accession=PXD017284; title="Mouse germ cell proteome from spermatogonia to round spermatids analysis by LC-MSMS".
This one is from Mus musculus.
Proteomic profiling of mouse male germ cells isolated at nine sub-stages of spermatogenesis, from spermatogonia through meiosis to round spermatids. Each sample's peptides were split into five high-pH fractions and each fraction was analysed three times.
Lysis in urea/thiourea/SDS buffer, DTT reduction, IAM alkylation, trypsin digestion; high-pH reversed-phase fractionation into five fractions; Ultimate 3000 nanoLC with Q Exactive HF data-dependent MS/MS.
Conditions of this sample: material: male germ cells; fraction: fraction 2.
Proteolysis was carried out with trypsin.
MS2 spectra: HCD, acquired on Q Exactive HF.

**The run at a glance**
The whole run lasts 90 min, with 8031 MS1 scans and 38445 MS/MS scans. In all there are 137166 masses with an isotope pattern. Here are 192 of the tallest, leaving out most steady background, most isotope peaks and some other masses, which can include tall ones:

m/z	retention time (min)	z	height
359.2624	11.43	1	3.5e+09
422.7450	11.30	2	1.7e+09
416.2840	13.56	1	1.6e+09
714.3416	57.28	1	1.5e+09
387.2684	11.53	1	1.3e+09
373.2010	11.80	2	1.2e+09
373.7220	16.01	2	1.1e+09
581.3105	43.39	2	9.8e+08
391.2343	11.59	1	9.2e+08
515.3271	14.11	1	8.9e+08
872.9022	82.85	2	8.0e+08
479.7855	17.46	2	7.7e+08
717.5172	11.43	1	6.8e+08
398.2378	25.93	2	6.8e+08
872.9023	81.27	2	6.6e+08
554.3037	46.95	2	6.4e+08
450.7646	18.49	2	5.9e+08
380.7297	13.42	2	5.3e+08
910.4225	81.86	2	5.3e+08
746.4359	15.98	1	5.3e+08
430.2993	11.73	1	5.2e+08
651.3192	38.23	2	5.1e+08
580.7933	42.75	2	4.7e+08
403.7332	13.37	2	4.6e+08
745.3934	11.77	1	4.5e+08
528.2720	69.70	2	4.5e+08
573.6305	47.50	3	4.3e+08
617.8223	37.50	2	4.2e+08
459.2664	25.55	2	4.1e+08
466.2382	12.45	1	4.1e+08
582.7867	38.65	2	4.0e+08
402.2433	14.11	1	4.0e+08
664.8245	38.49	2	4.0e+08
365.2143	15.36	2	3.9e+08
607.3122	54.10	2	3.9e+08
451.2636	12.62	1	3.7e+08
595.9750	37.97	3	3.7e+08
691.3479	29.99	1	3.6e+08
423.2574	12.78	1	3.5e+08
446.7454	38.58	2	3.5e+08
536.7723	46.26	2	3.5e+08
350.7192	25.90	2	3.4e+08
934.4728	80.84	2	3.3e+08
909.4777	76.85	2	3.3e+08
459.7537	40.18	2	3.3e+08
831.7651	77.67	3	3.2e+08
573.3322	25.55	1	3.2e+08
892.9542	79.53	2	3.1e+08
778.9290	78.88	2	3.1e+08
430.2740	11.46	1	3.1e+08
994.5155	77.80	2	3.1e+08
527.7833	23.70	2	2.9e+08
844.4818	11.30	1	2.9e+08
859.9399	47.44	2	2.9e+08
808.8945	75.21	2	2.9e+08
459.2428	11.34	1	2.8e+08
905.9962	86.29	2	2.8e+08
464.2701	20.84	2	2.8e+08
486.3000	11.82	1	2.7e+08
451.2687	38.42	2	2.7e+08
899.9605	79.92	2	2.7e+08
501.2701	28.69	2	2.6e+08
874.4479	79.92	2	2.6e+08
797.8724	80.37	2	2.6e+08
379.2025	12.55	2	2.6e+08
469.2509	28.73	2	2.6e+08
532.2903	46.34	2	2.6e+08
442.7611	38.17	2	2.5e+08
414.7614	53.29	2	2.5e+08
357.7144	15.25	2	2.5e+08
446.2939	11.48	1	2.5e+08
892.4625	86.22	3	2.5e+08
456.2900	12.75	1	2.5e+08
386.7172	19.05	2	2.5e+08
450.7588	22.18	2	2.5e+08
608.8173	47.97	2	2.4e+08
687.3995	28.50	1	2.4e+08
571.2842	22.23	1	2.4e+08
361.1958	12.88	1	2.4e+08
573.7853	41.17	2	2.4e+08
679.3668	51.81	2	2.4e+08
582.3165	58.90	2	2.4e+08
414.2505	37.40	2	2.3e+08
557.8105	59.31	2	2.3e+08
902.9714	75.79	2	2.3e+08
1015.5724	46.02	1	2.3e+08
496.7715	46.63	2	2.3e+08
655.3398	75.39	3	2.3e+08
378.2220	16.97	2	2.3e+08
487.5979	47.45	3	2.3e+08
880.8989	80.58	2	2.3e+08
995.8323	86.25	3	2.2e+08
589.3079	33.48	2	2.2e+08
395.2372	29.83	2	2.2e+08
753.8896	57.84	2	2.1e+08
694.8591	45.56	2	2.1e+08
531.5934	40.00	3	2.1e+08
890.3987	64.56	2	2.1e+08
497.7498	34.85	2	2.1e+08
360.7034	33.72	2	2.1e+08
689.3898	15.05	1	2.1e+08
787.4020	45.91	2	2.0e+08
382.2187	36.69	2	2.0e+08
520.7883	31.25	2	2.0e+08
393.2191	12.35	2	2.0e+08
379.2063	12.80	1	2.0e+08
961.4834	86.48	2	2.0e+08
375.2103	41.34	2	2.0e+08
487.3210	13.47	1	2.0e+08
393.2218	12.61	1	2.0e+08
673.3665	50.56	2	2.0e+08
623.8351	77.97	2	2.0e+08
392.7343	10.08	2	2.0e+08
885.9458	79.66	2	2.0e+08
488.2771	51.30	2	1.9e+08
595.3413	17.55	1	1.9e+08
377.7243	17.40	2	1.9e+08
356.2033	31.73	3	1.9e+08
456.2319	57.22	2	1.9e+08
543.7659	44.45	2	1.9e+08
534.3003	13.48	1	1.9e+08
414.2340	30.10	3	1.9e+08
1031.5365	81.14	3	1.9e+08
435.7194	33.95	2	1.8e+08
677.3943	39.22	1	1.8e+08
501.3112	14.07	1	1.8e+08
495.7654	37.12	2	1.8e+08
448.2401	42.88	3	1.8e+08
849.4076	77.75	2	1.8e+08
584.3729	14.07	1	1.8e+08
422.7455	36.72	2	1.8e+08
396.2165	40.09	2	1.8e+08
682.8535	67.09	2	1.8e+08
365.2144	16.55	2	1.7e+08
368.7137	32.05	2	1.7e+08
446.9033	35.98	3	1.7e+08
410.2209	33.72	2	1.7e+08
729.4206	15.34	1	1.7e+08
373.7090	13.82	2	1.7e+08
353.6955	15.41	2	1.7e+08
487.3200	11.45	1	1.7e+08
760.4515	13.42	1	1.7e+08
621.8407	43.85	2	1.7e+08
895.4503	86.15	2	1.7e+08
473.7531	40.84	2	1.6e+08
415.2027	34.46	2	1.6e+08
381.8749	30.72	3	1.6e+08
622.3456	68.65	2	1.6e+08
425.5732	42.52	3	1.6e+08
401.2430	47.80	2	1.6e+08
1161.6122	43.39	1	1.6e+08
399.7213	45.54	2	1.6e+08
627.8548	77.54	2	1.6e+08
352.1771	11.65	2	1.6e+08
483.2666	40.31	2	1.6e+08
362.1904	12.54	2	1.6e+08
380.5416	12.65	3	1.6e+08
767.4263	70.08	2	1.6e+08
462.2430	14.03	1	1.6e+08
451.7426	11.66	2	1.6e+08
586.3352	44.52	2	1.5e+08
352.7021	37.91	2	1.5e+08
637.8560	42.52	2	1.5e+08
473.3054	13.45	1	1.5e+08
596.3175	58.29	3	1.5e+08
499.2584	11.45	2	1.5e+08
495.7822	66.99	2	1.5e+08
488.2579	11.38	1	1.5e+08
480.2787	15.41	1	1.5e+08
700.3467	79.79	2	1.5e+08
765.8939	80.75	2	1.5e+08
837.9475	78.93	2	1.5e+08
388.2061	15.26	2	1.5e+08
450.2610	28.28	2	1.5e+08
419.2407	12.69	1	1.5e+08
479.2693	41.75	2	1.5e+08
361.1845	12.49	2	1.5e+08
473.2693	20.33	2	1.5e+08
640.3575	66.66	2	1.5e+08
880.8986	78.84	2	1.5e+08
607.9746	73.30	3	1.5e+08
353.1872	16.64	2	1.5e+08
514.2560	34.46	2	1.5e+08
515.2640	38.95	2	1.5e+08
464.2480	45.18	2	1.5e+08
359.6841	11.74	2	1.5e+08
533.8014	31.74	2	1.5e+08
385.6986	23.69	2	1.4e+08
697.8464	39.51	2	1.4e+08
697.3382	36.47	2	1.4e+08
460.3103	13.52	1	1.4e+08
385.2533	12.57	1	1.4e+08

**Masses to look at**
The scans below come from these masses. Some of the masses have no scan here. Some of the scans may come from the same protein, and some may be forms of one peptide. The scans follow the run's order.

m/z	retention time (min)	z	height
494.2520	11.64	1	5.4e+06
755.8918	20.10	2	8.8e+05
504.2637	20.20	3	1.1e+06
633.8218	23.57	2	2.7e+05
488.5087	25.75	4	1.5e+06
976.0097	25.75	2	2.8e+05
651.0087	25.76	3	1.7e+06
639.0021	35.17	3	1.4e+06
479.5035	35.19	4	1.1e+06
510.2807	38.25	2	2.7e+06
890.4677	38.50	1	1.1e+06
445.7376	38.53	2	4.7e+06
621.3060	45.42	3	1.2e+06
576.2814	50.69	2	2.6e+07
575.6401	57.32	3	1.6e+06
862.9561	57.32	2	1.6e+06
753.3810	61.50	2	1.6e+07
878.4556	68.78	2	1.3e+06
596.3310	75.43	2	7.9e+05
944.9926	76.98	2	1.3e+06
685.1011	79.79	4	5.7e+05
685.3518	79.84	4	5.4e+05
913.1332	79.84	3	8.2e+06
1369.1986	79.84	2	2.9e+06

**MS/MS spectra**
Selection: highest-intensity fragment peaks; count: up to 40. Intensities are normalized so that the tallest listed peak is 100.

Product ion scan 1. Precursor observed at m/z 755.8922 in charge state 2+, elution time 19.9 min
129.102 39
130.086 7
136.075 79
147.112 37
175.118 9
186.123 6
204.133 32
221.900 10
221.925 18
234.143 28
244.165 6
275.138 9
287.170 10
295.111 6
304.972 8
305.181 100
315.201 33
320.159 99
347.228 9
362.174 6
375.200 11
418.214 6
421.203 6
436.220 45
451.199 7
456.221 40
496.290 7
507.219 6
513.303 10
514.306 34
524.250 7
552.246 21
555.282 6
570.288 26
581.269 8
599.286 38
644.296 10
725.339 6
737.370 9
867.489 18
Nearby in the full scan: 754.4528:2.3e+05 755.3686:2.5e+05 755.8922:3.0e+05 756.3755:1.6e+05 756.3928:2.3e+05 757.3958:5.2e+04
Assignments:
y1 +K: 147.112
y2 +S: 234.143
y3 +L: 347.228
y8: 867.489
b4: 456.221
b6 +ST: 644.296
y1-H2O: 129.102
y1-NH3: 130.086
b7-H2O++: 362.174
Ranking:
- RPSN[+0.9840]STPPPTQLSK 0.85
Protein: Serine/threonine-protein phosphatase 2A 56 kDa regulatory subunit (Ppp2r5d, Q7TNL5)

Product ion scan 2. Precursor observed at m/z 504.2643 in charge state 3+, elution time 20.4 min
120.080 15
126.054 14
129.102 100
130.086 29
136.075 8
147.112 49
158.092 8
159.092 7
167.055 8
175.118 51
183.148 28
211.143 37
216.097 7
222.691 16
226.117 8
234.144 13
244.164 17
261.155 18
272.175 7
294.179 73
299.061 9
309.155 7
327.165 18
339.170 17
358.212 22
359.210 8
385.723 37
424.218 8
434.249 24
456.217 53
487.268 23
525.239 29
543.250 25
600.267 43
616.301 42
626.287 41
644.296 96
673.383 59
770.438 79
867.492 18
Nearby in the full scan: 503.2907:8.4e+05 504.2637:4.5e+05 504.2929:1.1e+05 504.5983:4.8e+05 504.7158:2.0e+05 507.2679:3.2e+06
The same neutral mass as scan 1, at another charge. Shared peaks include scan 1's b4, b6, y1, y2 and y8.
Assignments:
y1 +K: 147.112
y2 +S: 234.144
y6: 673.383
y7 +P: 770.438
y7++: 385.723
y8 +P: 867.492
y8++: 434.249
b4: 456.217
b5 +S: 543.250
b6 +T: 644.296
y1-H2O: 129.102
y1-NH3: 130.086
b5-H2O: 525.239
b6-H2O: 626.287
a6: 616.301
internal PTQ-H2O: 309.155
internal PTQ: 327.165
internal PPTQ: 424.218
Ranking:
- RPSN[+0.9840]STPPPTQLSK 0.98
Protein: Serine/threonine-protein phosphatase 2A 56 kDa regulatory subunit (Ppp2r5d, Q7TNL5)

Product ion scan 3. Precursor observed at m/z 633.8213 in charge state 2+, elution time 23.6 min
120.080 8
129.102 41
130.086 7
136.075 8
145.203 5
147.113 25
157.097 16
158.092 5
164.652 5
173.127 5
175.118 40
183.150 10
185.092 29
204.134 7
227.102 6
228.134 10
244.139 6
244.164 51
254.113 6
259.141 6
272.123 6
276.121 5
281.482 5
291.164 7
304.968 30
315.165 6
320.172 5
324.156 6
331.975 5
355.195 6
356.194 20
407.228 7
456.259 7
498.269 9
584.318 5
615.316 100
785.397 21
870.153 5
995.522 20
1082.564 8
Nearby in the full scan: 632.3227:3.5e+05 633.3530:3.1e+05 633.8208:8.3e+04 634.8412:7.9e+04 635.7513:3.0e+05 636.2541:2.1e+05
Assignments:
y1 +R: 175.118
y4 +PSP: 456.259
y5 +Q: 584.318
y7 +SN: 785.397
y9 +PI: 995.522
y9++: 498.269
y10 +S: 1082.564
b2 +SP: 185.092
b3 +S: 272.123
y1-NH3: 158.092
b3-H2O: 254.113
a2: 157.097
internal ISN: 315.165
Ranking:
- SPSPISNQPSPR 0.99
Protein: TGF-beta-activated kinase 1 and MAP3K7-binding protein 3 (Tab3, Q571K4)

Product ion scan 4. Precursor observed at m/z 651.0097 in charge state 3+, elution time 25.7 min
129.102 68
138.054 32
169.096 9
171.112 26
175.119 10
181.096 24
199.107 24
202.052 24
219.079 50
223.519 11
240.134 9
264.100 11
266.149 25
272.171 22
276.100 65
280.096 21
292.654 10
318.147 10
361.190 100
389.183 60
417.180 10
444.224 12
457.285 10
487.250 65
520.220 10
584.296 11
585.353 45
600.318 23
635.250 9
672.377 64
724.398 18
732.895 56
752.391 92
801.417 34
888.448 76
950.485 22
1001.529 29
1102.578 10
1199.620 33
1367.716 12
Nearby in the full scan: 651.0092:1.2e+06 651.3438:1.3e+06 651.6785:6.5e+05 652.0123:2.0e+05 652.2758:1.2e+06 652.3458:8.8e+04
Assignments:
y1 +R: 175.119
y2 +P: 272.171
y4 +GK: 457.285
y6 +GA: 585.353
y7 +S: 672.377
y8 +E: 801.417
y9 +S: 888.448
y10 +L: 1001.529
y11 +T: 1102.578
y12 +P: 1199.620
y12++: 600.318
y14 +PA: 1367.716
y15++ +P: 732.895
b5: 487.250
b6 +P: 584.296
b6++: 292.654
b8 +PA: 752.391
b10 +PT: 950.485
b2-H2O: 240.134
a8: 724.398
internal AP: 169.096
internal PT-CO: 171.112
internal PT-H2O: 181.096
internal PT: 199.107
internal APP: 266.149
Ranking:
- KESAAPPAPTLSESGAGKPR 0.99
Protein: UPF3 regulator of nonsense transcripts homolog A (Yeast) (Upf3a, Q3ULJ3)

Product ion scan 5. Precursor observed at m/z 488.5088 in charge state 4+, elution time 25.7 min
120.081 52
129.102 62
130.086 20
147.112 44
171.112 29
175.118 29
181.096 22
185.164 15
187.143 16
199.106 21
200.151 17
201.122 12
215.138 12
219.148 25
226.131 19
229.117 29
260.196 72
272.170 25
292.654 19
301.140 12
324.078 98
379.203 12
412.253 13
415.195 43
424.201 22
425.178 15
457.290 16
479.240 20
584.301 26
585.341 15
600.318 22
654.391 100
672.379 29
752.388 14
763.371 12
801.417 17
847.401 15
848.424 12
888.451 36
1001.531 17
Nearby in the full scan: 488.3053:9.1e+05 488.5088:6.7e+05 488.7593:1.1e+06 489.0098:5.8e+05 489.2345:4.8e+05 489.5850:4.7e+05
The same neutral mass as scan 4, in a different charge state and at about the same time. Shared peaks include scan 4's y2, y4, y6, y7, y8, y9, y10 and y12++.
Assignments:
y1 +R: 175.118
y2 +P: 272.170
y4 +GK: 457.290
y6 +GA: 585.341
y7 +S: 672.379
y8 +E: 801.417
y9 +S: 888.451
y10 +L: 1001.531
y12++ +PT: 600.318
b6: 584.301
b6++: 292.654
b8 +PA: 752.388
Ranking:
- KESAAPPAPTLSESGAGKPR 0.99
Protein: UPF3 regulator of nonsense transcripts homolog A (Yeast) (Upf3a, Q3ULJ3)

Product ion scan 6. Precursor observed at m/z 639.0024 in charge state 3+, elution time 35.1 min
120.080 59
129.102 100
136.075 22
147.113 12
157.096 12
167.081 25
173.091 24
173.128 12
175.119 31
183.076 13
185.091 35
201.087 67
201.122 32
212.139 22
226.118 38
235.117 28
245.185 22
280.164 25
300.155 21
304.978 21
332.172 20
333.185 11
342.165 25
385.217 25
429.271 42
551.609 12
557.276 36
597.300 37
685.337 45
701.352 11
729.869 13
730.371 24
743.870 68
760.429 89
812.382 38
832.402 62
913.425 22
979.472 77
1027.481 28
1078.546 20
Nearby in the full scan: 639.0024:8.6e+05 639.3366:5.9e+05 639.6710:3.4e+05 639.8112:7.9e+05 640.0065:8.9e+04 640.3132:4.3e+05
Assignments:
y2 +LL: 245.185
y4 +PS: 429.271
y7 +PPH: 760.429
b3 +VER: 385.217
b5 +PD: 597.300
b7 +SQ: 812.382
b8 +T: 913.425
b9 +N: 1027.481
b13++: 743.870
a2: 201.122
internal PPH: 332.172
Ranking:
- VERPDSQTNKPPHPSLL 0.99
Protein: ATPase family AAA domain-containing protein 3A (Atad3a, Q925I1)

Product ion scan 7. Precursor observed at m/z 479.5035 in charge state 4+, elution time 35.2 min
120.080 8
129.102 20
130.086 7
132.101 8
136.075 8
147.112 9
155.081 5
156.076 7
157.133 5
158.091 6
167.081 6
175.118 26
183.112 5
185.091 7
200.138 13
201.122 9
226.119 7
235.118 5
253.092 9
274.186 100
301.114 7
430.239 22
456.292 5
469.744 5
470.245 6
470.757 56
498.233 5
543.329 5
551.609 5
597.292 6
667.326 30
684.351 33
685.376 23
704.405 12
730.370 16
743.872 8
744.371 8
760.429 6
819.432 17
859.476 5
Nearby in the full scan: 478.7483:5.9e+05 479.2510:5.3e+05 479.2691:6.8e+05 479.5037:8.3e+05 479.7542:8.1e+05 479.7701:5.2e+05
Same neutral mass as scan 6, at another charge and at about the same time. The peaks in common include scan 6's b5, b13++ and y7.
Assignments:
y1 +L: 132.101
y7: 760.429
b5: 597.292
b13++: 743.872
a2: 201.122
b13++ M+1: 744.371
Ranking:
- VERPDSQTNKPPHPSLL 0.60
Protein: ATPase family AAA domain-containing protein 3A (Atad3a, Q925I1), if the peptide is right

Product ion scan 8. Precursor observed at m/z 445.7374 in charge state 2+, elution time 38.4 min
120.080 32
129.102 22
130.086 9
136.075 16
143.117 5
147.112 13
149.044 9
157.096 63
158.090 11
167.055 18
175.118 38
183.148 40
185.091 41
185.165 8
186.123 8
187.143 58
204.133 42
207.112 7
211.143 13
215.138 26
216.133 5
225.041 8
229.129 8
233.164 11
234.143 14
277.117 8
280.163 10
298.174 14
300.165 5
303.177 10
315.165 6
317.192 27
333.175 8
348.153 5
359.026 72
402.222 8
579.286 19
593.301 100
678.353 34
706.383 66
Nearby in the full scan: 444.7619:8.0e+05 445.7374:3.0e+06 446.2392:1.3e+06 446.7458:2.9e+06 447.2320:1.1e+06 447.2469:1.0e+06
Assignments:
y1 +R: 175.118
y3 +AA: 317.192
y5 +FE: 593.301
y6 +L: 706.383
y7++ +P: 402.222
b2 +SP: 185.091
b3 +L: 298.174
y1-NH3: 158.090
y2-NH3: 229.129
y3-NH3: 300.165
b3-H2O: 280.163
a2: 157.096
internal PL-CO: 183.148
internal PL: 211.143
internal FE: 277.117
internal FEA: 348.153
Imm-F: 120.080
Ranking:
- SPLFEAAR 0.99
Protein: Huntingtin (Htt, P42859)

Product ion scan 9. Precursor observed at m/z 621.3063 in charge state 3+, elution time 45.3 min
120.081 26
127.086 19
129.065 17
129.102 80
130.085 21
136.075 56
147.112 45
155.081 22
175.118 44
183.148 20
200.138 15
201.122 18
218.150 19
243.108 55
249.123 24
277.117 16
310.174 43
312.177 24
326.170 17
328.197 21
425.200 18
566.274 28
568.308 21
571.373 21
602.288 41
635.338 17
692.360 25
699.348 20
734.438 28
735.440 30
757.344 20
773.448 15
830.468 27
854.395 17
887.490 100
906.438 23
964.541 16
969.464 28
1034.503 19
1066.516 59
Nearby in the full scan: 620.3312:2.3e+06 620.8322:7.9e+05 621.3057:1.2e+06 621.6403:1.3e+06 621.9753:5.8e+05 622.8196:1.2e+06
Assignments:
y1 +K: 147.112
y2 +Y: 310.174
y3 +D: 425.200
y5 +PI: 635.338
y6 +G: 692.360
y9 +GGY: 969.464
y10 +P: 1066.516
b5: 602.288
b6 +P: 699.348
y1-H2O: 129.102
y1-NH3: 130.085
internal PID: 326.170
Imm-Y: 136.075
Ranking:
- VKQDMPPPGGYGPIDYK 0.99
Protein: NADH dehydrogenase [ubiquinone] 1 alpha subcomplex subunit 13 (Ndufa13, Q9ERS2)
Another precursor seems to contribute: AGNLGGGVVTIER, 2+, precursor 621.84. Ions: b2 129.065, y1 175.118, b3 243.108, y7 773.448, y8 830.468, y9 887.490

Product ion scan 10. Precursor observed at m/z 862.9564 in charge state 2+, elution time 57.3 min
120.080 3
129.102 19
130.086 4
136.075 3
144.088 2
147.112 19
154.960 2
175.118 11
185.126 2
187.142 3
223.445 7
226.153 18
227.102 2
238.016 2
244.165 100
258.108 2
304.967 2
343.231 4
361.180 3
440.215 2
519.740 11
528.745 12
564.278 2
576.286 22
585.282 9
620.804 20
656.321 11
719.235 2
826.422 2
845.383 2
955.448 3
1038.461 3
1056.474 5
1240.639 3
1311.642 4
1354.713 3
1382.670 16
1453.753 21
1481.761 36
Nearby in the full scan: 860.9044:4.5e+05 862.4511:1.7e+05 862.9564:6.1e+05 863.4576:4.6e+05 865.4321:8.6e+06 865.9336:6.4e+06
Assignments:
y1 +K: 147.112
y2 +P: 244.165
y3 +V: 343.231
b7: 826.422
b8 +E: 955.448
b9 +T: 1056.474
b9++: 528.745
b10++ +L: 585.282
b11 +A: 1240.639
b11++: 620.804
b12 +A: 1311.642
b12++: 656.321
b13 +A: 1382.670
b14 +V: 1481.761
y1-H2O: 129.102
y1-NH3: 130.086
y2-H2O: 226.153
y14-H2O: 1453.753
b9-H2O: 1038.461
b9-H2O++: 519.740
b10-H2O++: 576.286
internal LA: 185.126
internal PE: 227.102
internal QE: 258.108
Ranking:
- RPEESVQETLAAAVPK 0.99
Protein: Huntingtin (Htt, P42859)

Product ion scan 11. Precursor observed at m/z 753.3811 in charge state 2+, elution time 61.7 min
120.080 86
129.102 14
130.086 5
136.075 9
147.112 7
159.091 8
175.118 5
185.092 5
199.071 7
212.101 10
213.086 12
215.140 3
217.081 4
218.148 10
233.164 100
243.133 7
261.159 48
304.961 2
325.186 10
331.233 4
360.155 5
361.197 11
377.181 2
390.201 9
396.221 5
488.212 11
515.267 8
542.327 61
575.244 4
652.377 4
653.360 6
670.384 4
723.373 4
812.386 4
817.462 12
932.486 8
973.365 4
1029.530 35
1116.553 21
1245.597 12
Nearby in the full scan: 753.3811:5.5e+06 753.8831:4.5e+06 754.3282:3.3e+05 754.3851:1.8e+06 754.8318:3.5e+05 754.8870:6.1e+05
Assignments:
y1 +K: 147.112
y2 +A: 218.148
y3 +I: 331.233
y5 +PN: 542.327
y6 +Q: 670.384
y7 +F: 817.462
y8 +D: 932.486
y9 +P: 1029.530
y9++: 515.267
y10 +S: 1116.553
y11 +E: 1245.597
b2 +FL: 261.159
b3 +E: 390.201
y1-H2O: 129.102
y1-NH3: 130.086
y6-NH3: 653.360
a2: 233.164
internal SP: 185.092
internal ES-H2O: 199.071
internal PN: 212.101
internal PD: 213.086
internal LE-CO: 215.140
internal ES: 217.081
internal LE: 243.133
internal PNI: 325.186
internal PDF: 360.155
internal PNIA: 396.221
internal PDFQ: 488.212
Imm-F: 120.080
Ranking:
- FLESPDFQPNIAK 0.99
Protein: Serine/threonine-protein phosphatase 2A 56 kDa regulatory subunit (Ppp2r5d, Q7TNL5)

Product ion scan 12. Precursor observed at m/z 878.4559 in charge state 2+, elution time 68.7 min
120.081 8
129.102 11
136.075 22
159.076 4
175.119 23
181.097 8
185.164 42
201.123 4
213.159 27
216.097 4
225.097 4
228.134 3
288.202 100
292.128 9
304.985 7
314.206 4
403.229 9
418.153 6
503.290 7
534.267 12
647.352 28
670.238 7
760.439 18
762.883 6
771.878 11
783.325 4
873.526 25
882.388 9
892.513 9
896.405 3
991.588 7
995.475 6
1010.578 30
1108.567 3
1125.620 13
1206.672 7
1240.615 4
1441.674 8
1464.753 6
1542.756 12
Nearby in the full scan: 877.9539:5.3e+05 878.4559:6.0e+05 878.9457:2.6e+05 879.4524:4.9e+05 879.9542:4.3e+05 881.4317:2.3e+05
Assignments: nothing assigned
Ranking: unassigned

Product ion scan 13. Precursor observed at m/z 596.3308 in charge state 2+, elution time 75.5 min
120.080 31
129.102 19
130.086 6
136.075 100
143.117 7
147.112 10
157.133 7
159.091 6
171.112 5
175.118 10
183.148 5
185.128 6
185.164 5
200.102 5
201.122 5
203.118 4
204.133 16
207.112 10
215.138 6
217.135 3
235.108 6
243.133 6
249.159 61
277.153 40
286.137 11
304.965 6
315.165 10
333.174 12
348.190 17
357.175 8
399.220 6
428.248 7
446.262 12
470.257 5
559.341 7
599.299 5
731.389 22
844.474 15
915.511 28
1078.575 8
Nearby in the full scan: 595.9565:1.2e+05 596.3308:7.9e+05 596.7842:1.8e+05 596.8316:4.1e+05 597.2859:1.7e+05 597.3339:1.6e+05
Assignments:
y1 +K: 147.112
y2 +G: 204.133
y3 +E: 333.174
y4 +L: 446.262
y5 +I: 559.341
y7 +GD: 731.389
y8 +I: 844.474
y9 +A: 915.511
y10 +Y: 1078.575
b2 +IY: 277.153
b3 +A: 348.190
y1-H2O: 129.102
y1-NH3: 130.086
y3-H2O: 315.165
y4-H2O: 428.248
a2: 249.159
internal IG-CO: 143.117
internal AI-CO: 157.133
internal IG: 171.112
internal AI: 185.128
internal YA-CO: 207.112
internal LE-CO: 215.138
internal YA: 235.108
internal LE: 243.133
internal IGD: 286.137
internal AIGD: 357.175
internal IGDI: 399.220
Imm-Y: 136.075
Ranking:
- IYAIGDILEGK 0.99
Protein: Thioredoxin reductase 1, cytoplasmic (Txnrd1, Q9JMH6)

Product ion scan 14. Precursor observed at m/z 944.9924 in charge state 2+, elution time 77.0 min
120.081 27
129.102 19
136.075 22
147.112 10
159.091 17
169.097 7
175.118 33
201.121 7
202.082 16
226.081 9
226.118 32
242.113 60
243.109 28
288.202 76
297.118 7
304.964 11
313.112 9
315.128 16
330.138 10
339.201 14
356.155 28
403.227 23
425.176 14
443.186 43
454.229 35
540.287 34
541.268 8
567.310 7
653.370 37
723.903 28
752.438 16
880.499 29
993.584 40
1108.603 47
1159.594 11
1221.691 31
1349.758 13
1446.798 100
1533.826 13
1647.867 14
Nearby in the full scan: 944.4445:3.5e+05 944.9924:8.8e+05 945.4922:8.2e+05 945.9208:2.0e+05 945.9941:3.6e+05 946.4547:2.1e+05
Assignments:
y1 +R: 175.118
y2 +L: 288.202
y3 +D: 403.227
y4 +H: 540.287
y5 +L: 653.370
y6 +V: 752.438
y7 +Q: 880.499
y8 +I: 993.584
y9 +D: 1108.603
y10 +L: 1221.691
y11 +Q: 1349.758
y12 +P: 1446.798
y12++: 723.903
y13 +S: 1533.826
y14 +N: 1647.867
b2 +[+42.0106]-AQ: 242.113
b3 +N: 356.155
b4 +S: 443.186
b4-H2O: 425.176
internal NS: 202.082
internal PQ: 226.118
internal QN: 243.109
internal QNS: 330.138
internal PQL: 339.201
internal PQLD: 454.229
internal PQLDI: 567.310
Ranking:
- [+42.0106]-AQNSPQLDIQVLHDLR 0.99
Protein: TGF-beta-activated kinase 1 and MAP3K7-binding protein 3 (Tab3, Q571K4)

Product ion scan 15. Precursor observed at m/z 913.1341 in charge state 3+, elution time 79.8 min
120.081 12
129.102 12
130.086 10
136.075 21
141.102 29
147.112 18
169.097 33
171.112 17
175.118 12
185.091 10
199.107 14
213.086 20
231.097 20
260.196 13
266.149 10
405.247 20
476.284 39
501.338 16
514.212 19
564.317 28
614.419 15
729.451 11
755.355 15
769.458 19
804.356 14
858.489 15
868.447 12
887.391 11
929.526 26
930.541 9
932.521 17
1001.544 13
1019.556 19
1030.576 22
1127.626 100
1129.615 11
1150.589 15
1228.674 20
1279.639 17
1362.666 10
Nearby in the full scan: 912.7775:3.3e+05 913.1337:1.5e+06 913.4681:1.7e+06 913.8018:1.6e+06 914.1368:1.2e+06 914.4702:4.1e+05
Assignments:
y1 +K: 147.112
y2 +L: 260.196
y4 +QL: 501.338
y5 +I: 614.419
y6 +D: 729.451
y7 +E: 858.489
y8 +A: 929.526
y9 +T: 1030.576
y10 +P: 1127.626
y10++: 564.317
y11 +T: 1228.674
b2 +AP: 169.097
b3 +P: 266.149
b5 +PL: 476.284
b8 +PPV: 769.458
b9 +Y: 932.521
b10 +S: 1019.556
b11 +M: 1150.589
b12 +E: 1279.639
y1-H2O: 129.102
y1-NH3: 130.086
b10-H2O: 1001.544
b13-H2O: 1362.666
a2: 141.102
internal TP-CO: 171.112
internal TP: 199.107
internal ET-H2O: 213.086
internal ET: 231.097
internal PPPL: 405.247
internal PTAED: 514.212
Imm-Y: 136.075
Ranking:
- APPPLPPVYSMETETPTAEDIQLLK 0.95
Protein: Serine/threonine-protein phosphatase 2A 56 kDa regulatory subunit (Ppp2r5d, Q7TNL5)

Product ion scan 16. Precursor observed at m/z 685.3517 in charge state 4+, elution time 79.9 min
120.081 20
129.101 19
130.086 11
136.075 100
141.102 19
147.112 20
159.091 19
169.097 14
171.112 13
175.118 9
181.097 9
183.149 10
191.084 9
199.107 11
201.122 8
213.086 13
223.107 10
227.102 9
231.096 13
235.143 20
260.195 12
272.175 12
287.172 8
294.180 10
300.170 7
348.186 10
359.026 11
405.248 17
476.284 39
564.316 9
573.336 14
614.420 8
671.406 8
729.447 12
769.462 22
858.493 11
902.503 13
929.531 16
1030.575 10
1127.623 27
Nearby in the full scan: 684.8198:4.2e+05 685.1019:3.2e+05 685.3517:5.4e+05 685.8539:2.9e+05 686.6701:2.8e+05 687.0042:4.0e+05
Assignments:
y1 +K: 147.112
y2 +L: 260.195
y5 +IQL: 614.420
y6 +D: 729.447
y7 +E: 858.493
y8 +A: 929.531
y9 +T: 1030.575
y10 +P: 1127.623
y10++: 564.316
b2 +AP: 169.097
b5 +PPL: 476.284
b6 +P: 573.336
b8 +PV: 769.462
y1-H2O: 129.101
y1-NH3: 130.086
a2: 141.102
internal TP-CO: 171.112
internal TP-H2O: 181.097
internal TP: 199.107
internal ET-H2O: 213.086
internal ET: 231.096
internal PPV: 294.180
internal PPPL: 405.248
Imm-Y: 136.075
Ranking:
- APPPLPPVYSMETETPTAEDIQLLK picked at isotope +1 0.99
Protein: Serine/threonine-protein phosphatase 2A 56 kDa regulatory subunit (Ppp2r5d, Q7TNL5)

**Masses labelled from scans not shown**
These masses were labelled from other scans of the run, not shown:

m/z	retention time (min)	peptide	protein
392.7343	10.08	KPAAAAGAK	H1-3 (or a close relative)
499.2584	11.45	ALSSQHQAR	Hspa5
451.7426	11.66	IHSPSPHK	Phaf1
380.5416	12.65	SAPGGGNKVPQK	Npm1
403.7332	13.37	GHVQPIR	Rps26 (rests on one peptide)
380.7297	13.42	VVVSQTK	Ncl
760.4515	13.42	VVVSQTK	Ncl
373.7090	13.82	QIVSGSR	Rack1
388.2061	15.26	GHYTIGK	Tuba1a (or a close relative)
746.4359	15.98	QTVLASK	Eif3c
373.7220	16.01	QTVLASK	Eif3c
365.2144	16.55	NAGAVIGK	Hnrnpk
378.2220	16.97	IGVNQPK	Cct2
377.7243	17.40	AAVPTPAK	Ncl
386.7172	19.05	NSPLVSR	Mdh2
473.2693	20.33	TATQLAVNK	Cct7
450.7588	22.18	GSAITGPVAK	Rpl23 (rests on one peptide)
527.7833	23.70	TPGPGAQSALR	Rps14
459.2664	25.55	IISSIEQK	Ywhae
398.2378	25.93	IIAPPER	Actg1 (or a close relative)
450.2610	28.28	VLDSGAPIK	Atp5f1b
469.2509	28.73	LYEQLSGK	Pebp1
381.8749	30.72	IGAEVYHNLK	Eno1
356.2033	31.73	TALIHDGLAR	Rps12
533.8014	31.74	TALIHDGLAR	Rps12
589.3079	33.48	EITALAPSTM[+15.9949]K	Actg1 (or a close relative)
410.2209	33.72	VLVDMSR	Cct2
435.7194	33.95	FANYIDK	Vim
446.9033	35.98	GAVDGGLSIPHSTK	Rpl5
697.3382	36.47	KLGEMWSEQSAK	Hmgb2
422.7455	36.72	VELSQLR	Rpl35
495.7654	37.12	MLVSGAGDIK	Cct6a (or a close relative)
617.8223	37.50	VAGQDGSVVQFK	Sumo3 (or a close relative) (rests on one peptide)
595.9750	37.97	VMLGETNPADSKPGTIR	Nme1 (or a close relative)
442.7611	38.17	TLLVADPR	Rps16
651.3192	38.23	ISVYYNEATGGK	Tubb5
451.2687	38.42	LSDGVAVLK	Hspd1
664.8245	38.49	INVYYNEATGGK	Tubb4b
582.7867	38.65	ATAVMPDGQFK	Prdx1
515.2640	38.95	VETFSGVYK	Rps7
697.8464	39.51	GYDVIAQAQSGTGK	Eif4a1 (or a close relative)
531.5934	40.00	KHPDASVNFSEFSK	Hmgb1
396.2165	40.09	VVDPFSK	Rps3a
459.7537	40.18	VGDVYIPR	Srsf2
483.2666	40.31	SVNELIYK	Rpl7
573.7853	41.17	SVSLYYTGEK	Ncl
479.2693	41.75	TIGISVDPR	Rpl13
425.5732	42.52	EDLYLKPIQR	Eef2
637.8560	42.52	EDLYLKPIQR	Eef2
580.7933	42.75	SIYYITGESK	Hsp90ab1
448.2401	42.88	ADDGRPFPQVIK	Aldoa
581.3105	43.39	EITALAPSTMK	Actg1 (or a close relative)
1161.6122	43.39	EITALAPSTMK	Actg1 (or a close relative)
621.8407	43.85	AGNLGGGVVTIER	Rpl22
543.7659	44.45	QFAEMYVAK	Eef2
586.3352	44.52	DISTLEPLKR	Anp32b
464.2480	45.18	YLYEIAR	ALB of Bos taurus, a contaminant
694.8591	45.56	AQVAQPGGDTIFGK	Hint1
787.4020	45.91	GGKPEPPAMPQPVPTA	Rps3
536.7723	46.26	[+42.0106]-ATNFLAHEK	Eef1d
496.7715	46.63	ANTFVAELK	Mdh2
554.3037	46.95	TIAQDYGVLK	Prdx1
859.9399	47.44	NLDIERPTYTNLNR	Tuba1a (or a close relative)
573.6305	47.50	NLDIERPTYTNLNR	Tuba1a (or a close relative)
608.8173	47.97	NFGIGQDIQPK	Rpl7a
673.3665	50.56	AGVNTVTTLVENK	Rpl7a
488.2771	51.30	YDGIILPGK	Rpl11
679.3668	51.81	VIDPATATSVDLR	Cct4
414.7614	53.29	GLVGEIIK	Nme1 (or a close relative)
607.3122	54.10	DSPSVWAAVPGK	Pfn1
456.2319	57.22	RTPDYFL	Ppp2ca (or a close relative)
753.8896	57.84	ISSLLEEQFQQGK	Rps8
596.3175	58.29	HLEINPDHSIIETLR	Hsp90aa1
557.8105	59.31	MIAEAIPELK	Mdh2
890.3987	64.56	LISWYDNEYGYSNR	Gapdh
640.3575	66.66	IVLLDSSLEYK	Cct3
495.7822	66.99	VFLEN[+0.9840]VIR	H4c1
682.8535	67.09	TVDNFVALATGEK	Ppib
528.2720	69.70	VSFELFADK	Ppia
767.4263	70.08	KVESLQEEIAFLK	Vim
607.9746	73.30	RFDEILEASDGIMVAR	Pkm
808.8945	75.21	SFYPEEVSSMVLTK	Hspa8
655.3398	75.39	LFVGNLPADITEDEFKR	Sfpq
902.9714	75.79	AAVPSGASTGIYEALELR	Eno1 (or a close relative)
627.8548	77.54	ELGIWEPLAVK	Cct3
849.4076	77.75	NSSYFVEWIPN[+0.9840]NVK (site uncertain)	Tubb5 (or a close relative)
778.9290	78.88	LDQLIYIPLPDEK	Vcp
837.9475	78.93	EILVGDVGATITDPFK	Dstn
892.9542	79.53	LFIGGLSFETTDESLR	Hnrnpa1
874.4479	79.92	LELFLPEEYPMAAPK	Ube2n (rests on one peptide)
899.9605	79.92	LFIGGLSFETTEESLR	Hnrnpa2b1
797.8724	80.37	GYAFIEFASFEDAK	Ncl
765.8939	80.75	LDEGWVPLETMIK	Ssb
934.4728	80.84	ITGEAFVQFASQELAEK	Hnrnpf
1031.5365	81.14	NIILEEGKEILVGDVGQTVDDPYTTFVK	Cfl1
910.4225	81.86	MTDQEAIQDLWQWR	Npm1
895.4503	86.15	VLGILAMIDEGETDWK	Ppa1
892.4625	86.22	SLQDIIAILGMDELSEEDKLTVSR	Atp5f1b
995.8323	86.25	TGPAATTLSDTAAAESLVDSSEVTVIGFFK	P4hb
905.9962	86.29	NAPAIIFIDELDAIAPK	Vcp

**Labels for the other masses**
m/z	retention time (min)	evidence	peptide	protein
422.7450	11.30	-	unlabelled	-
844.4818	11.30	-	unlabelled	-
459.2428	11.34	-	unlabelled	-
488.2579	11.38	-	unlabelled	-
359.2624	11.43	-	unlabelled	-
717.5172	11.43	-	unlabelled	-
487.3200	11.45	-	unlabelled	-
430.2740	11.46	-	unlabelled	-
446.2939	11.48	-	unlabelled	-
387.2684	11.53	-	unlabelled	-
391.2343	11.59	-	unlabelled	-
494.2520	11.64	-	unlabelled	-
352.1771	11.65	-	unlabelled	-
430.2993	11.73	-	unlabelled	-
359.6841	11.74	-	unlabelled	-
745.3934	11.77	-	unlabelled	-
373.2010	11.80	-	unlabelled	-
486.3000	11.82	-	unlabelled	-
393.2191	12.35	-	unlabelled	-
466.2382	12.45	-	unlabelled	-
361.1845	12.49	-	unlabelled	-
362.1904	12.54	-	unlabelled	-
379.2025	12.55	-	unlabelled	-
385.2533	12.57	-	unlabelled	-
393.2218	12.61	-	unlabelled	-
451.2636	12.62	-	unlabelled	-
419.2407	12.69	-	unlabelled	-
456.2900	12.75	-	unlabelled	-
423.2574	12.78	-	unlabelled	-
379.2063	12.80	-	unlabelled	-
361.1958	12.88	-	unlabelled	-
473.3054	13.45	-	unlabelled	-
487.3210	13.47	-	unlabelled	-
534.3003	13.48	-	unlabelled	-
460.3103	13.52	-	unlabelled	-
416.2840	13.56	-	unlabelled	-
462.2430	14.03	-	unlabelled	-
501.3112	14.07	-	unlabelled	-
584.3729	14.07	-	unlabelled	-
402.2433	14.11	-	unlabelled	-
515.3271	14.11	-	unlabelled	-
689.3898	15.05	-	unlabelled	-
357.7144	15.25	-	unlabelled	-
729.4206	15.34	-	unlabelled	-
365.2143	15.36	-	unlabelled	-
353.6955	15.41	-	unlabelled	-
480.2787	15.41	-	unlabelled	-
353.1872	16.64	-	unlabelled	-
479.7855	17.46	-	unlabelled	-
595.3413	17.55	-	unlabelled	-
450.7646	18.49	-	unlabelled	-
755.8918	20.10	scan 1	RPSN[+0.9840]STPPPTQLSK	Ppp2r5d
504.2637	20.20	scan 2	RPSN[+0.9840]STPPPTQLSK	Ppp2r5d
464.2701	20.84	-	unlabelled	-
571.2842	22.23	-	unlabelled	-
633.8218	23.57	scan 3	SPSPISNQPSPR	Tab3
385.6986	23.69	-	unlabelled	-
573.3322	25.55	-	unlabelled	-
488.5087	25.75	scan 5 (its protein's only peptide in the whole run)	KESAAPPAPTLSESGAGKPR	Upf3a (rests on one peptide)
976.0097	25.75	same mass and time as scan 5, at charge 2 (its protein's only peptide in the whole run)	KESAAPPAPTLSESGAGKPR	Upf3a (rests on one peptide)
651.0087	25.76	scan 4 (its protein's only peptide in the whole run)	KESAAPPAPTLSESGAGKPR	Upf3a (rests on one peptide)
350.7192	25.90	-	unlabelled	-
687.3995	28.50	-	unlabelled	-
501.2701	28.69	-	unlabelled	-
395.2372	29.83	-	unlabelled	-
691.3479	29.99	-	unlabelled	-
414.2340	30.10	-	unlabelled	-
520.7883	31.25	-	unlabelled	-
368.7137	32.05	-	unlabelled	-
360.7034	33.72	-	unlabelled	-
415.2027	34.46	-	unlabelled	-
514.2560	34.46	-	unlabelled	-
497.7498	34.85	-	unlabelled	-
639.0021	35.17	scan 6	VERPDSQTNKPPHPSLL	Atad3a
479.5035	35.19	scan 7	VERPDSQTNKPPHPSLL (uncertain)	Atad3a, if the peptide is right
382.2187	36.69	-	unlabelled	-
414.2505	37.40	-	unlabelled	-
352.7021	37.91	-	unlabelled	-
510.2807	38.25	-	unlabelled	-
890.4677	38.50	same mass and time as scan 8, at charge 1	SPLFEAAR	Htt
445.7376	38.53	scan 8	SPLFEAAR	Htt
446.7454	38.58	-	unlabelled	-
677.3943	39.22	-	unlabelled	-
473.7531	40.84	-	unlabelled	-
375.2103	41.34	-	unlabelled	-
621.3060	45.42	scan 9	VKQDMPPPGGYGPIDYK	Ndufa13
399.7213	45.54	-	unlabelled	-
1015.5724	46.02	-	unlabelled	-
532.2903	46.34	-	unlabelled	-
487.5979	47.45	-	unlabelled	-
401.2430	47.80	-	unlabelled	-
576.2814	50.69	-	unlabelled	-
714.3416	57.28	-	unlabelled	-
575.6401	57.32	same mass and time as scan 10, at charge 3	RPEESVQETLAAAVPK	Htt
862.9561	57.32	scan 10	RPEESVQETLAAAVPK	Htt
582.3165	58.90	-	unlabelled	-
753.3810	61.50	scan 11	FLESPDFQPNIAK	Ppp2r5d
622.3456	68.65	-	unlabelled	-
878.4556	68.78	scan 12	unlabelled	-
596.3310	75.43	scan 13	IYAIGDILEGK	Txnrd1
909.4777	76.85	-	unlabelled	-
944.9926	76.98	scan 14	[+42.0106]-AQNSPQLDIQVLHDLR	Tab3
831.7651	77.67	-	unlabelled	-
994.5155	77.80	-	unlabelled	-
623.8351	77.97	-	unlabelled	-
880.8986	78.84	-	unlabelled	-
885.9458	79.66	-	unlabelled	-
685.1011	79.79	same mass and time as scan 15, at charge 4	APPPLPPVYSMETETPTAEDIQLLK	Ppp2r5d
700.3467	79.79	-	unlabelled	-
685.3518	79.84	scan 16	APPPLPPVYSMETETPTAEDIQLLK picked at isotope +1	Ppp2r5d
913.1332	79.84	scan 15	APPPLPPVYSMETETPTAEDIQLLK	Ppp2r5d
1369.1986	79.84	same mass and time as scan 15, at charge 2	APPPLPPVYSMETETPTAEDIQLLK	Ppp2r5d
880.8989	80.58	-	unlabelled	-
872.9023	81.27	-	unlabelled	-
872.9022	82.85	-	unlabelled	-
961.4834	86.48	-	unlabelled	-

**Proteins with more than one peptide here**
- Scans 1, 2, 11, 15 and 16: 3 peptides of Serine/threonine-protein phosphatase 2A 56 kDa regulatory subunit (Ppp2r5d, Q7TNL5). These scans cover residues 51-64, 213-225 and 517-541 of its 595 residues.
- Scans 3 and 14: 2 peptides of TGF-beta-activated kinase 1 and MAP3K7-binding protein 3 (Tab3, Q571K4). These scans cover residues 2-17 and 387-398 of its 716 residues.
- Scans 8 and 10: 2 peptides of Huntingtin (Htt, P42859). These scans cover residues 198-213 and 2141-2148 of its 3119 residues.